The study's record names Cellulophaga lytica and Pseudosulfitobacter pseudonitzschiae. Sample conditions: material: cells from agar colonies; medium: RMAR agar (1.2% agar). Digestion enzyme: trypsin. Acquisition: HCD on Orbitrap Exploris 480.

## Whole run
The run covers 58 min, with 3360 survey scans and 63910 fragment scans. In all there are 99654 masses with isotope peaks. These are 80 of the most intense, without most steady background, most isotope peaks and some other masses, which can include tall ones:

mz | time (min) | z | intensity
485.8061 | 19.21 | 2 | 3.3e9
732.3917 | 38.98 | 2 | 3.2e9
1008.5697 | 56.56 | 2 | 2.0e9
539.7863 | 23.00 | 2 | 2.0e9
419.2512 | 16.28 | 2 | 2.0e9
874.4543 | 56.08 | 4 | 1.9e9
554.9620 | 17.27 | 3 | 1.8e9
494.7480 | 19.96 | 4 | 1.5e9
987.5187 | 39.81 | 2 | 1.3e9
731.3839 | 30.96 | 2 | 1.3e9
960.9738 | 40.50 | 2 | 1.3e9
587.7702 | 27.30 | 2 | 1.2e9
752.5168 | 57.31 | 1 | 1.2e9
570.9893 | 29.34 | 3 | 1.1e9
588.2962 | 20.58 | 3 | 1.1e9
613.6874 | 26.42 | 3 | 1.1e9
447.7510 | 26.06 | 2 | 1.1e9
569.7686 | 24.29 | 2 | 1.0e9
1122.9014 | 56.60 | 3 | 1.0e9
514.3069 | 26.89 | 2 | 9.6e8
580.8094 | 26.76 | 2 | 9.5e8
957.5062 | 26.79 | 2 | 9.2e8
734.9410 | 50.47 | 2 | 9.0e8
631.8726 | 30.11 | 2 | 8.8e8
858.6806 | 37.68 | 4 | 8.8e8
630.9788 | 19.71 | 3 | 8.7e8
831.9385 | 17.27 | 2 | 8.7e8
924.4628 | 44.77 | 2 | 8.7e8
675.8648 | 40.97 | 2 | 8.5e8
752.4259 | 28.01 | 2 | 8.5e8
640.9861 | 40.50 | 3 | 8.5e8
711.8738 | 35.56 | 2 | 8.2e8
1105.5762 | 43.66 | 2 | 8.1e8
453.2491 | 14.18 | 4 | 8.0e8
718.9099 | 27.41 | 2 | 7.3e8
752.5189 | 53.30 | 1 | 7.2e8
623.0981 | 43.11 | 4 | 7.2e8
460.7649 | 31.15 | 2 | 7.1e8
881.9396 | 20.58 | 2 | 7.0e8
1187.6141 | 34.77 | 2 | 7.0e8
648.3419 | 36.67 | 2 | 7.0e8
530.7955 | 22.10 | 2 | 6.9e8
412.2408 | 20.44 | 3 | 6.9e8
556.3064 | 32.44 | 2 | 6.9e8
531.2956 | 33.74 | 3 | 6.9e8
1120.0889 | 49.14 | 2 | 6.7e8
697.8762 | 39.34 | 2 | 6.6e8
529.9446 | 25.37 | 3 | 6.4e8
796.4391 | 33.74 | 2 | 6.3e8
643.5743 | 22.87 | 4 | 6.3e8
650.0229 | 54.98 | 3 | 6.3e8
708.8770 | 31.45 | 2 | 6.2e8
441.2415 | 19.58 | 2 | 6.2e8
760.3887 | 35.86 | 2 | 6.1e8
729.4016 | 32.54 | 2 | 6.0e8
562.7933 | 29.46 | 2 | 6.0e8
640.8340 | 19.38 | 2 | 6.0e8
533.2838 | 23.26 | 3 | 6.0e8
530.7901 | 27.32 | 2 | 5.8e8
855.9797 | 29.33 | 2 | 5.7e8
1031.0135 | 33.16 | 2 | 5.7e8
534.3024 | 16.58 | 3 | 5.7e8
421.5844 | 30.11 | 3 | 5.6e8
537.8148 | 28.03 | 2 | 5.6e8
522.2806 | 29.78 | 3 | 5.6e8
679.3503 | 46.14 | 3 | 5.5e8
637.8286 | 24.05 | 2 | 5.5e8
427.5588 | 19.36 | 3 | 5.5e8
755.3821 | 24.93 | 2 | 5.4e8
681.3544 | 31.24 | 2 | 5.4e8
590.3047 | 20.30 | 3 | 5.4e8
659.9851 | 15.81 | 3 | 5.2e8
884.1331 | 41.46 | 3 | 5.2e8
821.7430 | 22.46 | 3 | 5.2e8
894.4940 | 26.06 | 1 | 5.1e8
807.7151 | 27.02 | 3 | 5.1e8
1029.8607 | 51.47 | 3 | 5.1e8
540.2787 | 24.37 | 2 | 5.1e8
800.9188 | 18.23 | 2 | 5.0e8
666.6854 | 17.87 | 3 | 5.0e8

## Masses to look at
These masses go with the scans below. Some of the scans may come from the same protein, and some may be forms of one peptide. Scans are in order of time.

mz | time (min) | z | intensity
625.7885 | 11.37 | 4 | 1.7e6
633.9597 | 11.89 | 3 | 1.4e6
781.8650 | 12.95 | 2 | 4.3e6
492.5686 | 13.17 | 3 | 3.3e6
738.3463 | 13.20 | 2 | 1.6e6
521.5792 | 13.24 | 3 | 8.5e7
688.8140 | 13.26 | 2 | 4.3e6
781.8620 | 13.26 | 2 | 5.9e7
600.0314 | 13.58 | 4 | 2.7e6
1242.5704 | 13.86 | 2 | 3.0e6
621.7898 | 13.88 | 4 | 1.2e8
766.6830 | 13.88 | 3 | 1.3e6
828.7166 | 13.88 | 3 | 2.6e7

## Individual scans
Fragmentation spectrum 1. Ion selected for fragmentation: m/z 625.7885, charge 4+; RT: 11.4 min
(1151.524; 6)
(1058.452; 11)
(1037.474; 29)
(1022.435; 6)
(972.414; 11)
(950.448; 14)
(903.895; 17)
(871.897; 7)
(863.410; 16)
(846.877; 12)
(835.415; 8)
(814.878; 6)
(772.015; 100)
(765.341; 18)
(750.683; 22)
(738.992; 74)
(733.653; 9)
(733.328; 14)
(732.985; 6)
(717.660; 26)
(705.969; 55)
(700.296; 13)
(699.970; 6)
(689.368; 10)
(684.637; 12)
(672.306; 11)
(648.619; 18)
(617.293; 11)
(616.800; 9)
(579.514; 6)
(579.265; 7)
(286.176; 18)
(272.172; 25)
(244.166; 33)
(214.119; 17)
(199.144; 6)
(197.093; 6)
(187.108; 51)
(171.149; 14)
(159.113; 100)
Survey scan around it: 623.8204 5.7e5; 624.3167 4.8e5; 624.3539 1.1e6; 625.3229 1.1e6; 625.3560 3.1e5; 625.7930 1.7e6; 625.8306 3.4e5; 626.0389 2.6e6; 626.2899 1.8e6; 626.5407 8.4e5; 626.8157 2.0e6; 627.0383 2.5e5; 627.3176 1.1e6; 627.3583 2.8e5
Interpretation: SVVVGDHNYGEGSSREHAAM(ox)EPR (90%)
From: Aconitate hydratase A (Celly_0466, F0R9H9)
Peaks accounted for:
y2 +PR	272.172
y12 2+	672.306
y14 2+ +GE	765.341
y15 2+ +Y	846.877
y16 2+ +N	903.895
y17 3+ +H	648.619
y19 2+ +GD	1058.452
y19 3+	705.969
y20 3+ +V	738.992
y21 3+ +V	772.015
b2 +SV	187.108
b3 +V	286.176
b11 2+	579.265
y15-CH4SO 2+	814.878
y16-CH4SO 2+	871.897
a2	159.113
int VV-CO	171.149
int VV	199.144

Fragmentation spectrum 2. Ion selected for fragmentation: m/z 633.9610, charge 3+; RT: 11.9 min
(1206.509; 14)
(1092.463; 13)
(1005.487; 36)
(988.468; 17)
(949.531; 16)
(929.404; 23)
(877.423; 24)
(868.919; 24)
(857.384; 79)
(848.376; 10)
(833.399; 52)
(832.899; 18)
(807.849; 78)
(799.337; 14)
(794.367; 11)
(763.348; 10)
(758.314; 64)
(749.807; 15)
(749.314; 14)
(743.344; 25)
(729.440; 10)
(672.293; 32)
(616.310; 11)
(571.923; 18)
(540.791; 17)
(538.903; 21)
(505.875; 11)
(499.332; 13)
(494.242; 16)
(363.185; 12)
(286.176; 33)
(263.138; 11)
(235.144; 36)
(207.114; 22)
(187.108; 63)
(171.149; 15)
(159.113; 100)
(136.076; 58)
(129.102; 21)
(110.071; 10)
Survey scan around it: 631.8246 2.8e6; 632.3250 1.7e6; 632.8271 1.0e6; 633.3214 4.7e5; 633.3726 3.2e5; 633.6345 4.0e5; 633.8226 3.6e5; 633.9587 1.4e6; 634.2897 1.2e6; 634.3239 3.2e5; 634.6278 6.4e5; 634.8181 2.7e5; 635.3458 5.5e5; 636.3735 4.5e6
Against scan 1, this peptide measures about 600.26 Da lighter. Recurring here: scan 1's b2 and b3. Moved by the same mass, divided by the ion's charge: scan 1's y19 2+ to 758.314 (y14 2+ here), y20 3+ to 538.903 (y15 3+ here), y21 3+ to 571.923 (y16 3+ here).
Interpretation: SVVVGDHNYGEGSSREHA (90%)
From: Aconitate hydratase A (Celly_0466, F0R9H9)
Peaks accounted for:
y7	743.344
y9 +GE	929.404
y10 +Y	1092.463
y11 +N	1206.509
y12 2+ +H	672.293
y14 2+ +GD	758.314
y15 2+ +V	807.849
y15 3+	538.903
y16 2+ +V	857.384
y16 3+	571.923
b2 +SV	187.108
b3 +V	286.176
y14-H2O 2+	749.314
y14-NH3 2+	749.807
y15-NH3 2+	799.337
y16-H2O 2+	848.376
a2	159.113
Imm-H	110.071
Imm-Y	136.076

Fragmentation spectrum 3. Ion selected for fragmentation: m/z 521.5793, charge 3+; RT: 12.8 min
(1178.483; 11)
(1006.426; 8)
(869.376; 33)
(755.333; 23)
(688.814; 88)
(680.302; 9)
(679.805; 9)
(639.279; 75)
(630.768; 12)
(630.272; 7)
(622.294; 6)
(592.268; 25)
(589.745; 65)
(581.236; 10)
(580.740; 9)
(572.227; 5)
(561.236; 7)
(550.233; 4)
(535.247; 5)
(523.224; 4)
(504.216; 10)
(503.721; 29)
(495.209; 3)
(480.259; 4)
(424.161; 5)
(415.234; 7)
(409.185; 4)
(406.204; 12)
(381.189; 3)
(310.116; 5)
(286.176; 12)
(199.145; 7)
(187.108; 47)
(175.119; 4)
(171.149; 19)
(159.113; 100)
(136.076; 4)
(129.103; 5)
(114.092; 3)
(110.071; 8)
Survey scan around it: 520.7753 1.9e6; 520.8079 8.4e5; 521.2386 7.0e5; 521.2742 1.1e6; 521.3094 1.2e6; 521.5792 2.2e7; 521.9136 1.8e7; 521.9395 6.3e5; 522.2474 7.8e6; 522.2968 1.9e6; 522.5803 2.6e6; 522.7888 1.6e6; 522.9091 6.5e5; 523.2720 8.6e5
Relative to scan 2, this peptide measures about 337.15 Da lighter. Shared peaks include scan 2's b2 and b3. Shifted by that mass, divided by the ion's charge: scan 2's y7 to 406.204 (y4 here), y9 to 592.268 (y6 here), y10 to 755.333 (y7 here), y11 to 869.376 (y8 here), y12 2+ to 503.721 (y9 2+ here).
Interpretation: SVVVGDHNYGEGSSR (99%)
From: Aconitate hydratase A (Celly_0466, F0R9H9)
Peaks accounted for:
y1 +R	175.119
y4 +GSS	406.204
y5 +E	535.247
y6 +G	592.268
y7 +Y	755.333
y8 +N	869.376
y9 +H	1006.426
y9 2+	503.721
y10 2+ +D	561.236
y11 +G	1178.483
y11 2+	589.745
y12 2+ +V	639.279
y13 2+ +V	688.814
b2 +SV	187.108
b3 +V	286.176
y9-NH3 2+	495.209
y11-H2O 2+	580.740
y11-NH3 2+	581.236
y12-H2O 2+	630.272
y12-NH3 2+	630.768
y13-H2O 2+	679.805
y13-NH3 2+	680.302
a2	159.113
int VV-CO	171.149
int VV	199.145
int GDH	310.116
int VGDH	409.185
int GDHN	424.161
Imm-H	110.071
Imm-Y	136.076

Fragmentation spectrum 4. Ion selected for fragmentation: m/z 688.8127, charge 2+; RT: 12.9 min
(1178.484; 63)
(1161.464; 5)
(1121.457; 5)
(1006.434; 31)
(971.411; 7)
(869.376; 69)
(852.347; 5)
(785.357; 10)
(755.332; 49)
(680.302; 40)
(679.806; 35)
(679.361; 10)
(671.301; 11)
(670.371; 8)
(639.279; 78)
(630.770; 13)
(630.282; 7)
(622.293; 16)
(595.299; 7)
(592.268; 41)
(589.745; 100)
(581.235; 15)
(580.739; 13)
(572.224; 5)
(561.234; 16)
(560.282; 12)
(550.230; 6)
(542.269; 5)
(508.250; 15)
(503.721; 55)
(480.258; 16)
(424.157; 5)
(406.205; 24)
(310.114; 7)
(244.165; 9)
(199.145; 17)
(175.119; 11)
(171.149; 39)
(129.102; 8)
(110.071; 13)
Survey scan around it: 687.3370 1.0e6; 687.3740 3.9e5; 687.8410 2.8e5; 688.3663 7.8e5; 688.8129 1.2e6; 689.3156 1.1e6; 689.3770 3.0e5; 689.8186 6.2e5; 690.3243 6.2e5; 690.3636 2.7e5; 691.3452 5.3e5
Against scan 3, the neutral mass is about 186.11 Da lighter. The two peak together, so the shorter may have broken off the longer in the ion source. Shared peaks include scan 3's y7, y8, y9, y9 2+, y10 2+, y11, y11 2+ and y12 2+.
Interpretation: VVGDHNYGEGSSR (99%)
From: Aconitate hydratase A (Celly_0466, F0R9H9)
Peaks accounted for:
y1 +R	175.119
y4 +GSS	406.205
y6 +GE	592.268
y7 +Y	755.332
y8 +N	869.376
y9 +H	1006.434
y9 2+	503.721
y10 +D	1121.457
y10 2+	561.234
y11 +G	1178.484
y11 2+	589.745
y12 2+ +V	639.279
b2 +VV	199.145
b5 +GDH	508.250
b6 +N	622.293
b7 +Y	785.357
y8-NH3	852.347
y11-NH3	1161.464
y11-H2O 2+	580.739
y11-NH3 2+	581.235
y12-NH3 2+	630.770
a2	171.149
a5	480.258
p-H2O 2+	679.806
p-NH3 2+	680.302
int GDH	310.114
int GDHN	424.157
Imm-H	110.071

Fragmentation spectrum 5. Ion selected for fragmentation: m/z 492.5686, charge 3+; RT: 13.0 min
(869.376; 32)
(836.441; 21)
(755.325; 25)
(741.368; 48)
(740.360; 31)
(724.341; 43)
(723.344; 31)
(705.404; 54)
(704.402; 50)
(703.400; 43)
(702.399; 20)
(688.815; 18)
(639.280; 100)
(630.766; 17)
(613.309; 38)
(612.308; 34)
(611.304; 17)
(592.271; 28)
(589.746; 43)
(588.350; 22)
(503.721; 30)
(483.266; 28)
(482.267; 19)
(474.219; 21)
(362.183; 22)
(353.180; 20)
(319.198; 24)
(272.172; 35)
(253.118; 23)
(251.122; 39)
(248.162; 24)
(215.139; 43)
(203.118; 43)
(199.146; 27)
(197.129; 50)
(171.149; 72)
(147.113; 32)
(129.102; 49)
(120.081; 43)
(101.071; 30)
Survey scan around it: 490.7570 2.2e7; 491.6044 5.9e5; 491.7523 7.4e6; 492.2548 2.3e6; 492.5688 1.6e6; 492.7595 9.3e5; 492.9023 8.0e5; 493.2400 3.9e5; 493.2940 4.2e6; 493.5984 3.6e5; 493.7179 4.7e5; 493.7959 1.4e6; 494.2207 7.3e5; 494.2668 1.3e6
Against scan 3, the neutral mass is about 87.03 Da lighter. Recurring here: scan 3's y6, y8, y9 2+, y11 2+, y12 2+ and y13 2+. Moved by the same mass: that scan's b3 to 199.146 (b2 here).
Interpretation: VVVGDHNYGEGSSR (99%)
From: Aconitate hydratase A (Celly_0466, F0R9H9)
Peaks accounted for:
y6	592.271
y8 +NY	869.376
y9 2+ +H	503.721
y11 2+ +GD	589.746
y12 2+ +V	639.280
y13 2+ +V	688.815
b2 +VV	199.146
y12-NH3 2+	630.766
a2	171.149

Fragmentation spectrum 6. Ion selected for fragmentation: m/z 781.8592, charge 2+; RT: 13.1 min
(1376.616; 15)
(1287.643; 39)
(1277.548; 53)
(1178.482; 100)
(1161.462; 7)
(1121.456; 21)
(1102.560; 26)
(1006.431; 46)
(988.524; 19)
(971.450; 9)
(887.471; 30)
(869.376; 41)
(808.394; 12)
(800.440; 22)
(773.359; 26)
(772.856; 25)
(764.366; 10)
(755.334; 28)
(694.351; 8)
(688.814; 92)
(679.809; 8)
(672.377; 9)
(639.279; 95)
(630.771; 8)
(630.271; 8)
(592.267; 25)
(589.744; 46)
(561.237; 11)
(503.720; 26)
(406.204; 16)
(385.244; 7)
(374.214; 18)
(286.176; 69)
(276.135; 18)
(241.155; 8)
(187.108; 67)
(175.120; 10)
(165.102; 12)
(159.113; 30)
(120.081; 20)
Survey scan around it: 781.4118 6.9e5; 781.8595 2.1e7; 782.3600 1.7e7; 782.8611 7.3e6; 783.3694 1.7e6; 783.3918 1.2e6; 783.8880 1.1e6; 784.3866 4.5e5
Same neutral mass as scan 3, at another charge and at about the same time. Recurring here: that scan's y8, y9, y9 2+, y10 2+, y11, y11 2+, y12 2+ and y13 2+.
Interpretation: SVVVGDHNYGEGSSR (90%)
From: Aconitate hydratase A (Celly_0466, F0R9H9)
Peaks accounted for:
y1 +R	175.120
y4 +GSS	406.204
y6 +GE	592.267
y7 +Y	755.334
y8 +N	869.376
y9 +H	1006.431
y9 2+	503.720
y10 +D	1121.456
y10 2+	561.237
y11 +G	1178.482
y11 2+	589.744
y12 +V	1277.548
y12 2+	639.279
y13 +V	1376.616
y13 2+	688.814
b2 +SV	187.108
b3 +V	286.176
b4 +V	385.244
b7 +GDH	694.351
b8 +N	808.394
b9 +Y	971.450
y11-NH3	1161.462
y12-H2O 2+	630.271
y12-NH3 2+	630.771
y13-H2O 2+	679.809
a2	159.113
p-H2O 2+	772.856
p-H2O 2+ isotope	773.359
Probable second peptide in the scan: FQGQNTSGANAIAQR/2 at m/z 781.89, with b2 276.135, y3 374.214, y6 672.377, y8 800.440, y9 887.471, y11 1102.560, y13 1287.643

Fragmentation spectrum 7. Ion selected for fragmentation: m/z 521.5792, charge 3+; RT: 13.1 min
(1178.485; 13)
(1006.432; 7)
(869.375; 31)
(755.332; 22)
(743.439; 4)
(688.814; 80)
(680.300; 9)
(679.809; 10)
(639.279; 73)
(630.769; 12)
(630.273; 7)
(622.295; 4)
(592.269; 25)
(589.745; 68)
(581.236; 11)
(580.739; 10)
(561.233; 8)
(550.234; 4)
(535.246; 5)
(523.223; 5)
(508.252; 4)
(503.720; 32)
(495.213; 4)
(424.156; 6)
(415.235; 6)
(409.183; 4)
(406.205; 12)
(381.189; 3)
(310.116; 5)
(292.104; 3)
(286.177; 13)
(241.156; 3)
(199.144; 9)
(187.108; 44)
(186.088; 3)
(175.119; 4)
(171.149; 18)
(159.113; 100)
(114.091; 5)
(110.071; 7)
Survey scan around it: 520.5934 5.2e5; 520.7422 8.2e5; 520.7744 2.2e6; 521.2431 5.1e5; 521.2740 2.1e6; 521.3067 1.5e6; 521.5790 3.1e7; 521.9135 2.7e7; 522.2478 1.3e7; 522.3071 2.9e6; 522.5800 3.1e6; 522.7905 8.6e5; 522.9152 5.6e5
The same precursor as scan 3 and at about the same time. The peaks in common include scan 3's y8, y9, y9 2+, y10 2+, y11, y11 2+, y12 2+ and y13 2+.
Interpretation: SVVVGDHNYGEGSSR (99%)
From: Aconitate hydratase A (Celly_0466, F0R9H9)
Peaks accounted for:
y1 +R	175.119
y4 +GSS	406.205
y5 +E	535.246
y6 +G	592.269
y7 +Y	755.332
y8 +N	869.375
y9 +H	1006.432
y9 2+	503.720
y10 2+ +D	561.233
y11 +G	1178.485
y11 2+	589.745
y12 2+ +V	639.279
y13 2+ +V	688.814
b2 +SV	187.108
b3 +V	286.177
y11-H2O 2+	580.739
y11-NH3 2+	581.236
y12-H2O 2+	630.273
y12-NH3 2+	630.769
y13-H2O 2+	679.809
y13-NH3 2+	680.300
a2	159.113
int VV-CO	171.149
int VV	199.144
int GDH	310.116
int VGDH	409.183
int GDHN	424.156
Imm-H	110.071

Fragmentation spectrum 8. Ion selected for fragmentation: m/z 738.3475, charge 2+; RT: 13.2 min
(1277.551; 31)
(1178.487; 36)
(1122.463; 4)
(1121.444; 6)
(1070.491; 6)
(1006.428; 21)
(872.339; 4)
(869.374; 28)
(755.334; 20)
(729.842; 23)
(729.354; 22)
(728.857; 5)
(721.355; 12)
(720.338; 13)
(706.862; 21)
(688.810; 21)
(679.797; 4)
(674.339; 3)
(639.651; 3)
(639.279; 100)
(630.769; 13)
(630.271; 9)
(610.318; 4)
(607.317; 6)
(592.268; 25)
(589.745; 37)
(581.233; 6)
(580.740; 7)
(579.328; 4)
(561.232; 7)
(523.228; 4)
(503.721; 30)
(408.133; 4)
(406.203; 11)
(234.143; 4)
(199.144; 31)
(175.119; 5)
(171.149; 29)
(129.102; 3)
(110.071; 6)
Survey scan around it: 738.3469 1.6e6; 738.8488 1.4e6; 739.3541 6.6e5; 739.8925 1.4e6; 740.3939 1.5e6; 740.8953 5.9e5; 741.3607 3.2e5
Same neutral mass as scan 5, at another charge and at about the same time. Recurring here: scan 5's b2, y6, y8, y9 2+, y11 2+, y12 2+ and y13 2+.
Interpretation: VVVGDHNYGEGSSR (99%)
From: Aconitate hydratase A (Celly_0466, F0R9H9)
Peaks accounted for:
y1 +R	175.119
y4 +GSS	406.203
y6 +GE	592.268
y7 +Y	755.334
y8 +N	869.374
y9 +H	1006.428
y9 2+	503.721
y10 +D	1121.444
y10 2+	561.232
y11 +G	1178.487
y11 2+	589.745
y12 +V	1277.551
y12 2+	639.279
y13 2+ +V	688.810
b2 +VV	199.144
b6	607.317
b7 +N	721.355
b10 +YGE	1070.491
y11-H2O 2+	580.740
y11-NH3 2+	581.233
y12-H2O 2+	630.271
y12-NH3 2+	630.769
y13-H2O 2+	679.797
a2	171.149
a6	579.328
p-NH3 2+	729.842
Imm-H	110.071

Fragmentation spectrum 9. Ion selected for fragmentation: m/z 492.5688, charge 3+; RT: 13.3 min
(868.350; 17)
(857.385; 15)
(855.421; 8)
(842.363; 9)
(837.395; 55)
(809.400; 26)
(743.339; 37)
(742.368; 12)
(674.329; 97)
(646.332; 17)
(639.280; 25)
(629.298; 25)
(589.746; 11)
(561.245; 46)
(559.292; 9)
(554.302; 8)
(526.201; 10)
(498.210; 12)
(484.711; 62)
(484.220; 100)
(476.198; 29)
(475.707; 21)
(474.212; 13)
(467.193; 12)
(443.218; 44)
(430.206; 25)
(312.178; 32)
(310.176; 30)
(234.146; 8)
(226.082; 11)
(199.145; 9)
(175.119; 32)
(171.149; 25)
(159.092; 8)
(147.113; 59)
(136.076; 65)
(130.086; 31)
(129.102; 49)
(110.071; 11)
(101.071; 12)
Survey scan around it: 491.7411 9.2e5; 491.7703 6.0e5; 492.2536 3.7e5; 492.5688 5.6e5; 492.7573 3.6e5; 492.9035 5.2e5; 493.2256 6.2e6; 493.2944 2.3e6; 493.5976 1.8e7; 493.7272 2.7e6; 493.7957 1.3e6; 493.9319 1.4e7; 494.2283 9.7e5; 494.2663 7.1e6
The same precursor as scan 5 and at about the same time. Shared peaks include scan 5's b2, y11 2+ and y12 2+.
Interpretation: VVVGDHNYGEGSSR (65%)
From: Aconitate hydratase A (Celly_0466, F0R9H9), if the peptide is right
Peaks accounted for:
y1 +R	175.119
y11 2+	589.746
y12 2+ +V	639.280
b2 +VV	199.145
a2	171.149
Imm-H	110.071
Imm-Y	136.076

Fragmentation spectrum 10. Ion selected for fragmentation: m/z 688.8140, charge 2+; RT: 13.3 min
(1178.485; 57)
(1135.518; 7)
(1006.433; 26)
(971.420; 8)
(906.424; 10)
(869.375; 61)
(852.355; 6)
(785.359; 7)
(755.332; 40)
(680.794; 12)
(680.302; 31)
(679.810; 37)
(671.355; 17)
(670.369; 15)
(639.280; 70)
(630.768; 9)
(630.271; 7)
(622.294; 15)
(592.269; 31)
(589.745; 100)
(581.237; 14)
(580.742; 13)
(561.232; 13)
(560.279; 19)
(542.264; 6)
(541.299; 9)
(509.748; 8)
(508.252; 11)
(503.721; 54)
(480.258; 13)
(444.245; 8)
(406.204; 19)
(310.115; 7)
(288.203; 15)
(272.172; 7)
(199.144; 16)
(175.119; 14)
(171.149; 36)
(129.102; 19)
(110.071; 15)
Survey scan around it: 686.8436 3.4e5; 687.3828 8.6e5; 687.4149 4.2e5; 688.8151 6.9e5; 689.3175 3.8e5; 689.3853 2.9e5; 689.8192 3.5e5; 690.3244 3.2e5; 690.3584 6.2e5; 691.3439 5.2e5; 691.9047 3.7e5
Same precursor as scan 4 and at about the same time. The peaks in common include scan 4's y7, y8, y9, y9 2+, y10 2+, y11, y11 2+ and y12 2+.
Interpretation: VVGDHNYGEGSSR (99%)
From: Aconitate hydratase A (Celly_0466, F0R9H9)
Peaks accounted for:
y1 +R	175.119
y4 +GSS	406.204
y6 +GE	592.269
y7 +Y	755.332
y8 +N	869.375
y9 +H	1006.433
y9 2+	503.721
y10 2+ +D	561.232
y11 +G	1178.485
y11 2+	589.745
y12 2+ +V	639.280
b2 +VV	199.144
b5 +GDH	508.252
b6 +N	622.294
b7 +Y	785.359
b9 +GE	971.420
y8-NH3	852.355
y11-H2O 2+	580.742
y11-NH3 2+	581.237
y12-H2O 2+	630.271
y12-NH3 2+	630.768
a2	171.149
a5	480.258
p-H2O 2+	679.810
p-NH3 2+	680.302
int GDH	310.115
Imm-H	110.071

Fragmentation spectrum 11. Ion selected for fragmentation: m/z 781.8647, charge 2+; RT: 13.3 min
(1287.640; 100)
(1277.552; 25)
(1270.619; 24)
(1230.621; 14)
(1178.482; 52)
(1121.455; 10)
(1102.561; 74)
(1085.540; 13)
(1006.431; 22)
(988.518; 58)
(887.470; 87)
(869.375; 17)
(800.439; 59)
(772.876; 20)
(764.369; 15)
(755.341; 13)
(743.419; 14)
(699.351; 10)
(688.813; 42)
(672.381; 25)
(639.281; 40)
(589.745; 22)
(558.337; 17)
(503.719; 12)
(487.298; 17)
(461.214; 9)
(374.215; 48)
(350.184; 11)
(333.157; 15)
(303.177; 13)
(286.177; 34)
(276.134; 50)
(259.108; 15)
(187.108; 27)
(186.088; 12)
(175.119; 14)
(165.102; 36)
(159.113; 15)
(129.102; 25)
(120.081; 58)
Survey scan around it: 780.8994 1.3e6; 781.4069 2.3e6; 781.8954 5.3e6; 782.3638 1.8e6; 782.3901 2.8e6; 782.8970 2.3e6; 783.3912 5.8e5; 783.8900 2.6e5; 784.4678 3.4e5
The same neutral mass as scan 7, at another charge and at about the same time. Recurring here: that scan's y1, y8, y9, y9 2+, y11, y11 2+, y12 2+ and y13 2+.
Interpretation: SVVVGDHNYGEGSSR (99%)
From: Aconitate hydratase A (Celly_0466, F0R9H9)
Peaks accounted for:
y1 +R	175.119
y8	869.375
y9 +H	1006.431
y9 2+	503.719
y10 +D	1121.455
y11 +G	1178.482
y11 2+	589.745
y12 +V	1277.552
y12 2+	639.281
y13 2+ +V	688.813
b2 +SV	187.108
b3 +V	286.177
a2	159.113
Probable second peptide in the scan: FQGQNTSGANAIAQR/2 at m/z 781.89, with b2 276.134, y2 303.177, b3 333.157, y3 374.215, b4 461.214, y4 487.298, y5 558.337, y6 672.381, y7 743.419, y8 800.439, y9 887.470, y10 988.518, y11 1102.561, y12 1230.621, y13 1287.640

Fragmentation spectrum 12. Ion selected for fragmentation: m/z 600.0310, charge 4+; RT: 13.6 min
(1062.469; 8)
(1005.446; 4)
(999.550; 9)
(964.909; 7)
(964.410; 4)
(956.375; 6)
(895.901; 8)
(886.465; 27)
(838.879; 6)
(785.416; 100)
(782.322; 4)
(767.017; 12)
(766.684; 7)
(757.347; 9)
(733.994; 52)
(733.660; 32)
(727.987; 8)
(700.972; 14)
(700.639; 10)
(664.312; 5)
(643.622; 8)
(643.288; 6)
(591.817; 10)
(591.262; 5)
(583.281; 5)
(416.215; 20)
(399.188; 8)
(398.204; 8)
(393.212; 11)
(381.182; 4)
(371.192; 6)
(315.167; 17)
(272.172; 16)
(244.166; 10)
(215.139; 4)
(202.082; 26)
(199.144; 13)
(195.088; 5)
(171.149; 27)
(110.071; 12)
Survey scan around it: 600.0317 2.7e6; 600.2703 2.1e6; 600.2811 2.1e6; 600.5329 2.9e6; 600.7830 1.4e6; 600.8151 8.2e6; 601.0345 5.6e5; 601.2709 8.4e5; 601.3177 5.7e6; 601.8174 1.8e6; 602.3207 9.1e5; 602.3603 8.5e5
Interpretation: VVVGDHNYGEGSSREHAAMEPR (90%)
From: Aconitate hydratase A (Celly_0466, F0R9H9)
Peaks accounted for:
y2 +PR	272.172
y12 2+	664.312
y14 2+ +GE	757.347
y15 2+ +Y	838.879
y16 2+ +N	895.901
y17 3+ +H	643.288
y19 3+ +GD	700.639
y20 3+ +V	733.660
y21 3+ +V	766.684
b2 +VV	199.144
y10-H2O 2+	583.281
a2	171.149
int VVGD	371.192
Imm-H	110.071
y17 3+ isotope	643.622
y19 3+ isotope	700.972
y20 3+ isotope	733.994
y21 3+ isotope	767.017

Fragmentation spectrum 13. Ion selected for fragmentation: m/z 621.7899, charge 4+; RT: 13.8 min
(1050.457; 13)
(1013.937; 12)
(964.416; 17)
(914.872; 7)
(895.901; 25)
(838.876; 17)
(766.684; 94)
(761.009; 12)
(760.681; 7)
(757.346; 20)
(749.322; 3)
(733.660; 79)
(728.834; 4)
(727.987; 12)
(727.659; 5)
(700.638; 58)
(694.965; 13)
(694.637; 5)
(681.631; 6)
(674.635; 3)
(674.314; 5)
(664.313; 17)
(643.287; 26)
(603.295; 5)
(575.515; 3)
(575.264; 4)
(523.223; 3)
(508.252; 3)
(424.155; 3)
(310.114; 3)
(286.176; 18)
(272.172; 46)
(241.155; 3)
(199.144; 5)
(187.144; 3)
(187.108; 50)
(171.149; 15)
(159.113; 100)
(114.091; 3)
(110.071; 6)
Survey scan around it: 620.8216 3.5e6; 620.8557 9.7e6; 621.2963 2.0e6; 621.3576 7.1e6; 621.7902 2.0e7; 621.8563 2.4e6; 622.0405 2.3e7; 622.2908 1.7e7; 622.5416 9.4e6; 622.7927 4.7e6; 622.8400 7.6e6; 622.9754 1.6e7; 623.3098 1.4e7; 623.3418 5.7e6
Relative to scan 1, this peptide measures about 15.99 Da lighter. Recurring here: scan 1's b2, b3 and y2. Moved by the same mass, divided by the ion's charge: that scan's y12 2+ to 664.313, y14 2+ to 757.346, y15 2+ to 838.876, y16 2+ to 895.901, y17 3+ to 643.287.
Interpretation: SVVVGDHNYGEGSSREHAAMEPR (99%)
From: Aconitate hydratase A (Celly_0466, F0R9H9)
Peaks accounted for:
y2 +PR	272.172
y5 +AME	603.295
y12 2+	664.313
y13 2+ +E	728.834
y14 2+ +G	757.346
y15 2+ +Y	838.876
y16 2+ +N	895.901
y17 3+ +H	643.287
y18 3+ +D	681.631
y19 2+ +G	1050.457
y19 3+	700.638
y20 3+ +V	733.660
y21 3+ +V	766.684
y21 4+	575.264
b2 +SV	187.108
b3 +V	286.176
a2	159.113
int VV-CO	171.149
int VV	199.144
int GDH	310.114
int GDHN	424.155
Imm-H	110.071
y21 4+ isotope	575.515

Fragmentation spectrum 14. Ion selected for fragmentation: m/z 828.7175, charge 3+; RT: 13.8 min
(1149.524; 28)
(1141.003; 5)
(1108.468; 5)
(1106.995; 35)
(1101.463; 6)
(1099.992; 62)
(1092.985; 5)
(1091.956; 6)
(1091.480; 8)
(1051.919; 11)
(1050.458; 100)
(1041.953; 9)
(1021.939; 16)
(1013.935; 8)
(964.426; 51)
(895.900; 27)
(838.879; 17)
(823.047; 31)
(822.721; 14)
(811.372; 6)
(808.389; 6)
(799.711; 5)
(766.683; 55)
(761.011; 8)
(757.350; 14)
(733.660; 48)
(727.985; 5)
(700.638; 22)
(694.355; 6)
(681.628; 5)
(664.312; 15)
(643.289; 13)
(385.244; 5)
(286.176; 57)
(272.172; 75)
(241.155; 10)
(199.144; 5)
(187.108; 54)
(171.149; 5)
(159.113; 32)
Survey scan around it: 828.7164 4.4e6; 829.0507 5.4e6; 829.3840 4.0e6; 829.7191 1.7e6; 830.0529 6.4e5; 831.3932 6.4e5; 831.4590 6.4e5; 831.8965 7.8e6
The same neutral mass as scan 13, at another charge and at about the same time. Shared peaks include that scan's y2, y12 2+, y14 2+, y15 2+, y16 2+, y19 2+, y20 3+ and y21 3+.
Interpretation: SVVVGDHNYGEGSSREHAAMEPR (99%)
From: Aconitate hydratase A (Celly_0466, F0R9H9)
Peaks accounted for:
y2 +PR	272.172
y7	811.372
y12 2+	664.312
y14 2+ +GE	757.350
y15 2+ +Y	838.879
y16 2+ +N	895.900
y17 2+ +H	964.426
y18 2+ +D	1021.939
y19 2+ +G	1050.458
y20 2+ +V	1099.992
y20 3+	733.660
y21 2+ +V	1149.524
y21 3+	766.683
y22 3+ +V	799.711
b2 +SV	187.108
b3 +V	286.176
b4 +V	385.244
b7 +GDH	694.355
b8 +N	808.389
b21 2+	1106.995
y19-NH3 2+	1041.953
y20-NH3 2+	1091.480
y21-NH3 2+	1141.003
a2	159.113
p-H2O 3+	822.721
p-NH3 3+	823.047
int VV-CO	171.149
int VV	199.144

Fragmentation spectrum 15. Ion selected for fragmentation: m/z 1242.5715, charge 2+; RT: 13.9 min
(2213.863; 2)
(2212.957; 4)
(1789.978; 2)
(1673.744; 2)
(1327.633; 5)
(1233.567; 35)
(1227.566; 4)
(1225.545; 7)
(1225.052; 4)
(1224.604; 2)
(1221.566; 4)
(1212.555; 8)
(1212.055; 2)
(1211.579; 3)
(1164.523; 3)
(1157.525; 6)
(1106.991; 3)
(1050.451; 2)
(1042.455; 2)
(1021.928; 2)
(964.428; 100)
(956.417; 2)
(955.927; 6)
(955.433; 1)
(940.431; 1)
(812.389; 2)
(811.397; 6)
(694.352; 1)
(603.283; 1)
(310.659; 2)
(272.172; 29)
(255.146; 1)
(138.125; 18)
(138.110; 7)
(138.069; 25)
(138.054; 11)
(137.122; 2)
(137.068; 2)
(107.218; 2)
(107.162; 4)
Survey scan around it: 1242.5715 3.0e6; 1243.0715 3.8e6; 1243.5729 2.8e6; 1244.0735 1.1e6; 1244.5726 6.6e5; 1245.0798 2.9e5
The same neutral mass as scan 13, in a different charge state and at about the same time. Recurring here: scan 13's y2, y5 and y19 2+.
Interpretation: SVVVGDHNYGEGSSREHAAMEPR (90%)
From: Aconitate hydratase A (Celly_0466, F0R9H9)
Peaks accounted for:
y2 +PR	272.172
y5 +AME	603.283
y7 +HA	811.397
y8 +E	940.431
y12	1327.633
y17 2+	964.428
y18 2+ +D	1021.928
y19 2+ +G	1050.451
b7	694.352
b11	1157.525
b16	1673.744
b20 2+	1042.455
b21 +E	2212.957
b21 2+	1106.991
y2-NH3	255.146
y17-H2O 2+	955.433
y17-NH3 2+	955.927
p-H2O 2+	1233.567

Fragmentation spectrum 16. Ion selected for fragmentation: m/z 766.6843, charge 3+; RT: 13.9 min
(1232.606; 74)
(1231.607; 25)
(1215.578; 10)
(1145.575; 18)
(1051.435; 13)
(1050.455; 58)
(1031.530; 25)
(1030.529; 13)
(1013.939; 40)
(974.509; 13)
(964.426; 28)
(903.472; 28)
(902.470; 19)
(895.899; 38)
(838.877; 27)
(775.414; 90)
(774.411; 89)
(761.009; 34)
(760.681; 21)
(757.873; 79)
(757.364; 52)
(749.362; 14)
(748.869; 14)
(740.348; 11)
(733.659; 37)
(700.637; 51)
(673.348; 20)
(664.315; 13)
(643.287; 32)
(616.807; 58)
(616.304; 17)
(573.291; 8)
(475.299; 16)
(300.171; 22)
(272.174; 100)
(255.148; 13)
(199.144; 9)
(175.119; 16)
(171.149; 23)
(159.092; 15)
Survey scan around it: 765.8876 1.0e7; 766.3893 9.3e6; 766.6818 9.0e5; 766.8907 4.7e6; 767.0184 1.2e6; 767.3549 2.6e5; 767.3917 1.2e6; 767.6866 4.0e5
Relative to scan 12, this peptide measures about 99.06 Da lighter. The peaks in common include that scan's b2, y2, y12 2+, y15 2+, y16 2+, y19 3+ and y20 3+.
Interpretation: VVGDHNYGEGSSREHAAMEPR (90%)
From: Aconitate hydratase A (Celly_0466, F0R9H9)
Peaks accounted for:
y1 +R	175.119
y2 +P	272.174
y12 2+	664.315
y15 2+ +YGE	838.877
y16 2+ +N	895.899
y17 2+ +H	964.426
y19 2+ +GD	1050.455
y19 3+	700.637
y20 3+ +V	733.659
b2 +VV	199.144
b19 2+	1013.939
y2-NH3	255.148
a2	171.149
p-H2O 3+	760.681
p-NH3 3+	761.009

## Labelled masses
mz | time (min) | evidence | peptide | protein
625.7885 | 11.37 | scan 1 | SVVVGDHNYGEGSSREHAAM(ox)EPR | Aconitate hydratase A (F0R9H9)
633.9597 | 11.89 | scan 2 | SVVVGDHNYGEGSSREHA | Aconitate hydratase A (F0R9H9)
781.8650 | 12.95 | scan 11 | SVVVGDHNYGEGSSR | Aconitate hydratase A (F0R9H9)
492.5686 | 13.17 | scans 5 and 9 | VVVGDHNYGEGSSR | Aconitate hydratase A (F0R9H9)
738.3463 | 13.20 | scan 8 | VVVGDHNYGEGSSR | Aconitate hydratase A (F0R9H9)
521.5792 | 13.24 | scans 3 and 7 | SVVVGDHNYGEGSSR | Aconitate hydratase A (F0R9H9)
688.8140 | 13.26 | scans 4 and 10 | VVGDHNYGEGSSR | Aconitate hydratase A (F0R9H9)
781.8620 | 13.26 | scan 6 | SVVVGDHNYGEGSSR | Aconitate hydratase A (F0R9H9)
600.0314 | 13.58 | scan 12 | VVVGDHNYGEGSSREHAAMEPR | Aconitate hydratase A (F0R9H9)
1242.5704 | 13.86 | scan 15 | SVVVGDHNYGEGSSREHAAMEPR | Aconitate hydratase A (F0R9H9)
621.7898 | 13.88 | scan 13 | SVVVGDHNYGEGSSREHAAMEPR | Aconitate hydratase A (F0R9H9)
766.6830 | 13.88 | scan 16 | VVGDHNYGEGSSREHAAMEPR | Aconitate hydratase A (F0R9H9)
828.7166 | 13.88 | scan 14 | SVVVGDHNYGEGSSREHAAMEPR | Aconitate hydratase A (F0R9H9)

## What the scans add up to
- Scans 1, 2, 3, 4, 5, 6, 7, 8, 10, 11, 12, 13, 14, 15 and 16: 7 peptides of Aconitate hydratase A (Celly_0466, F0R9H9). These scans cover residues 631-653 of its 755 residues. Scan 9 may belong here too.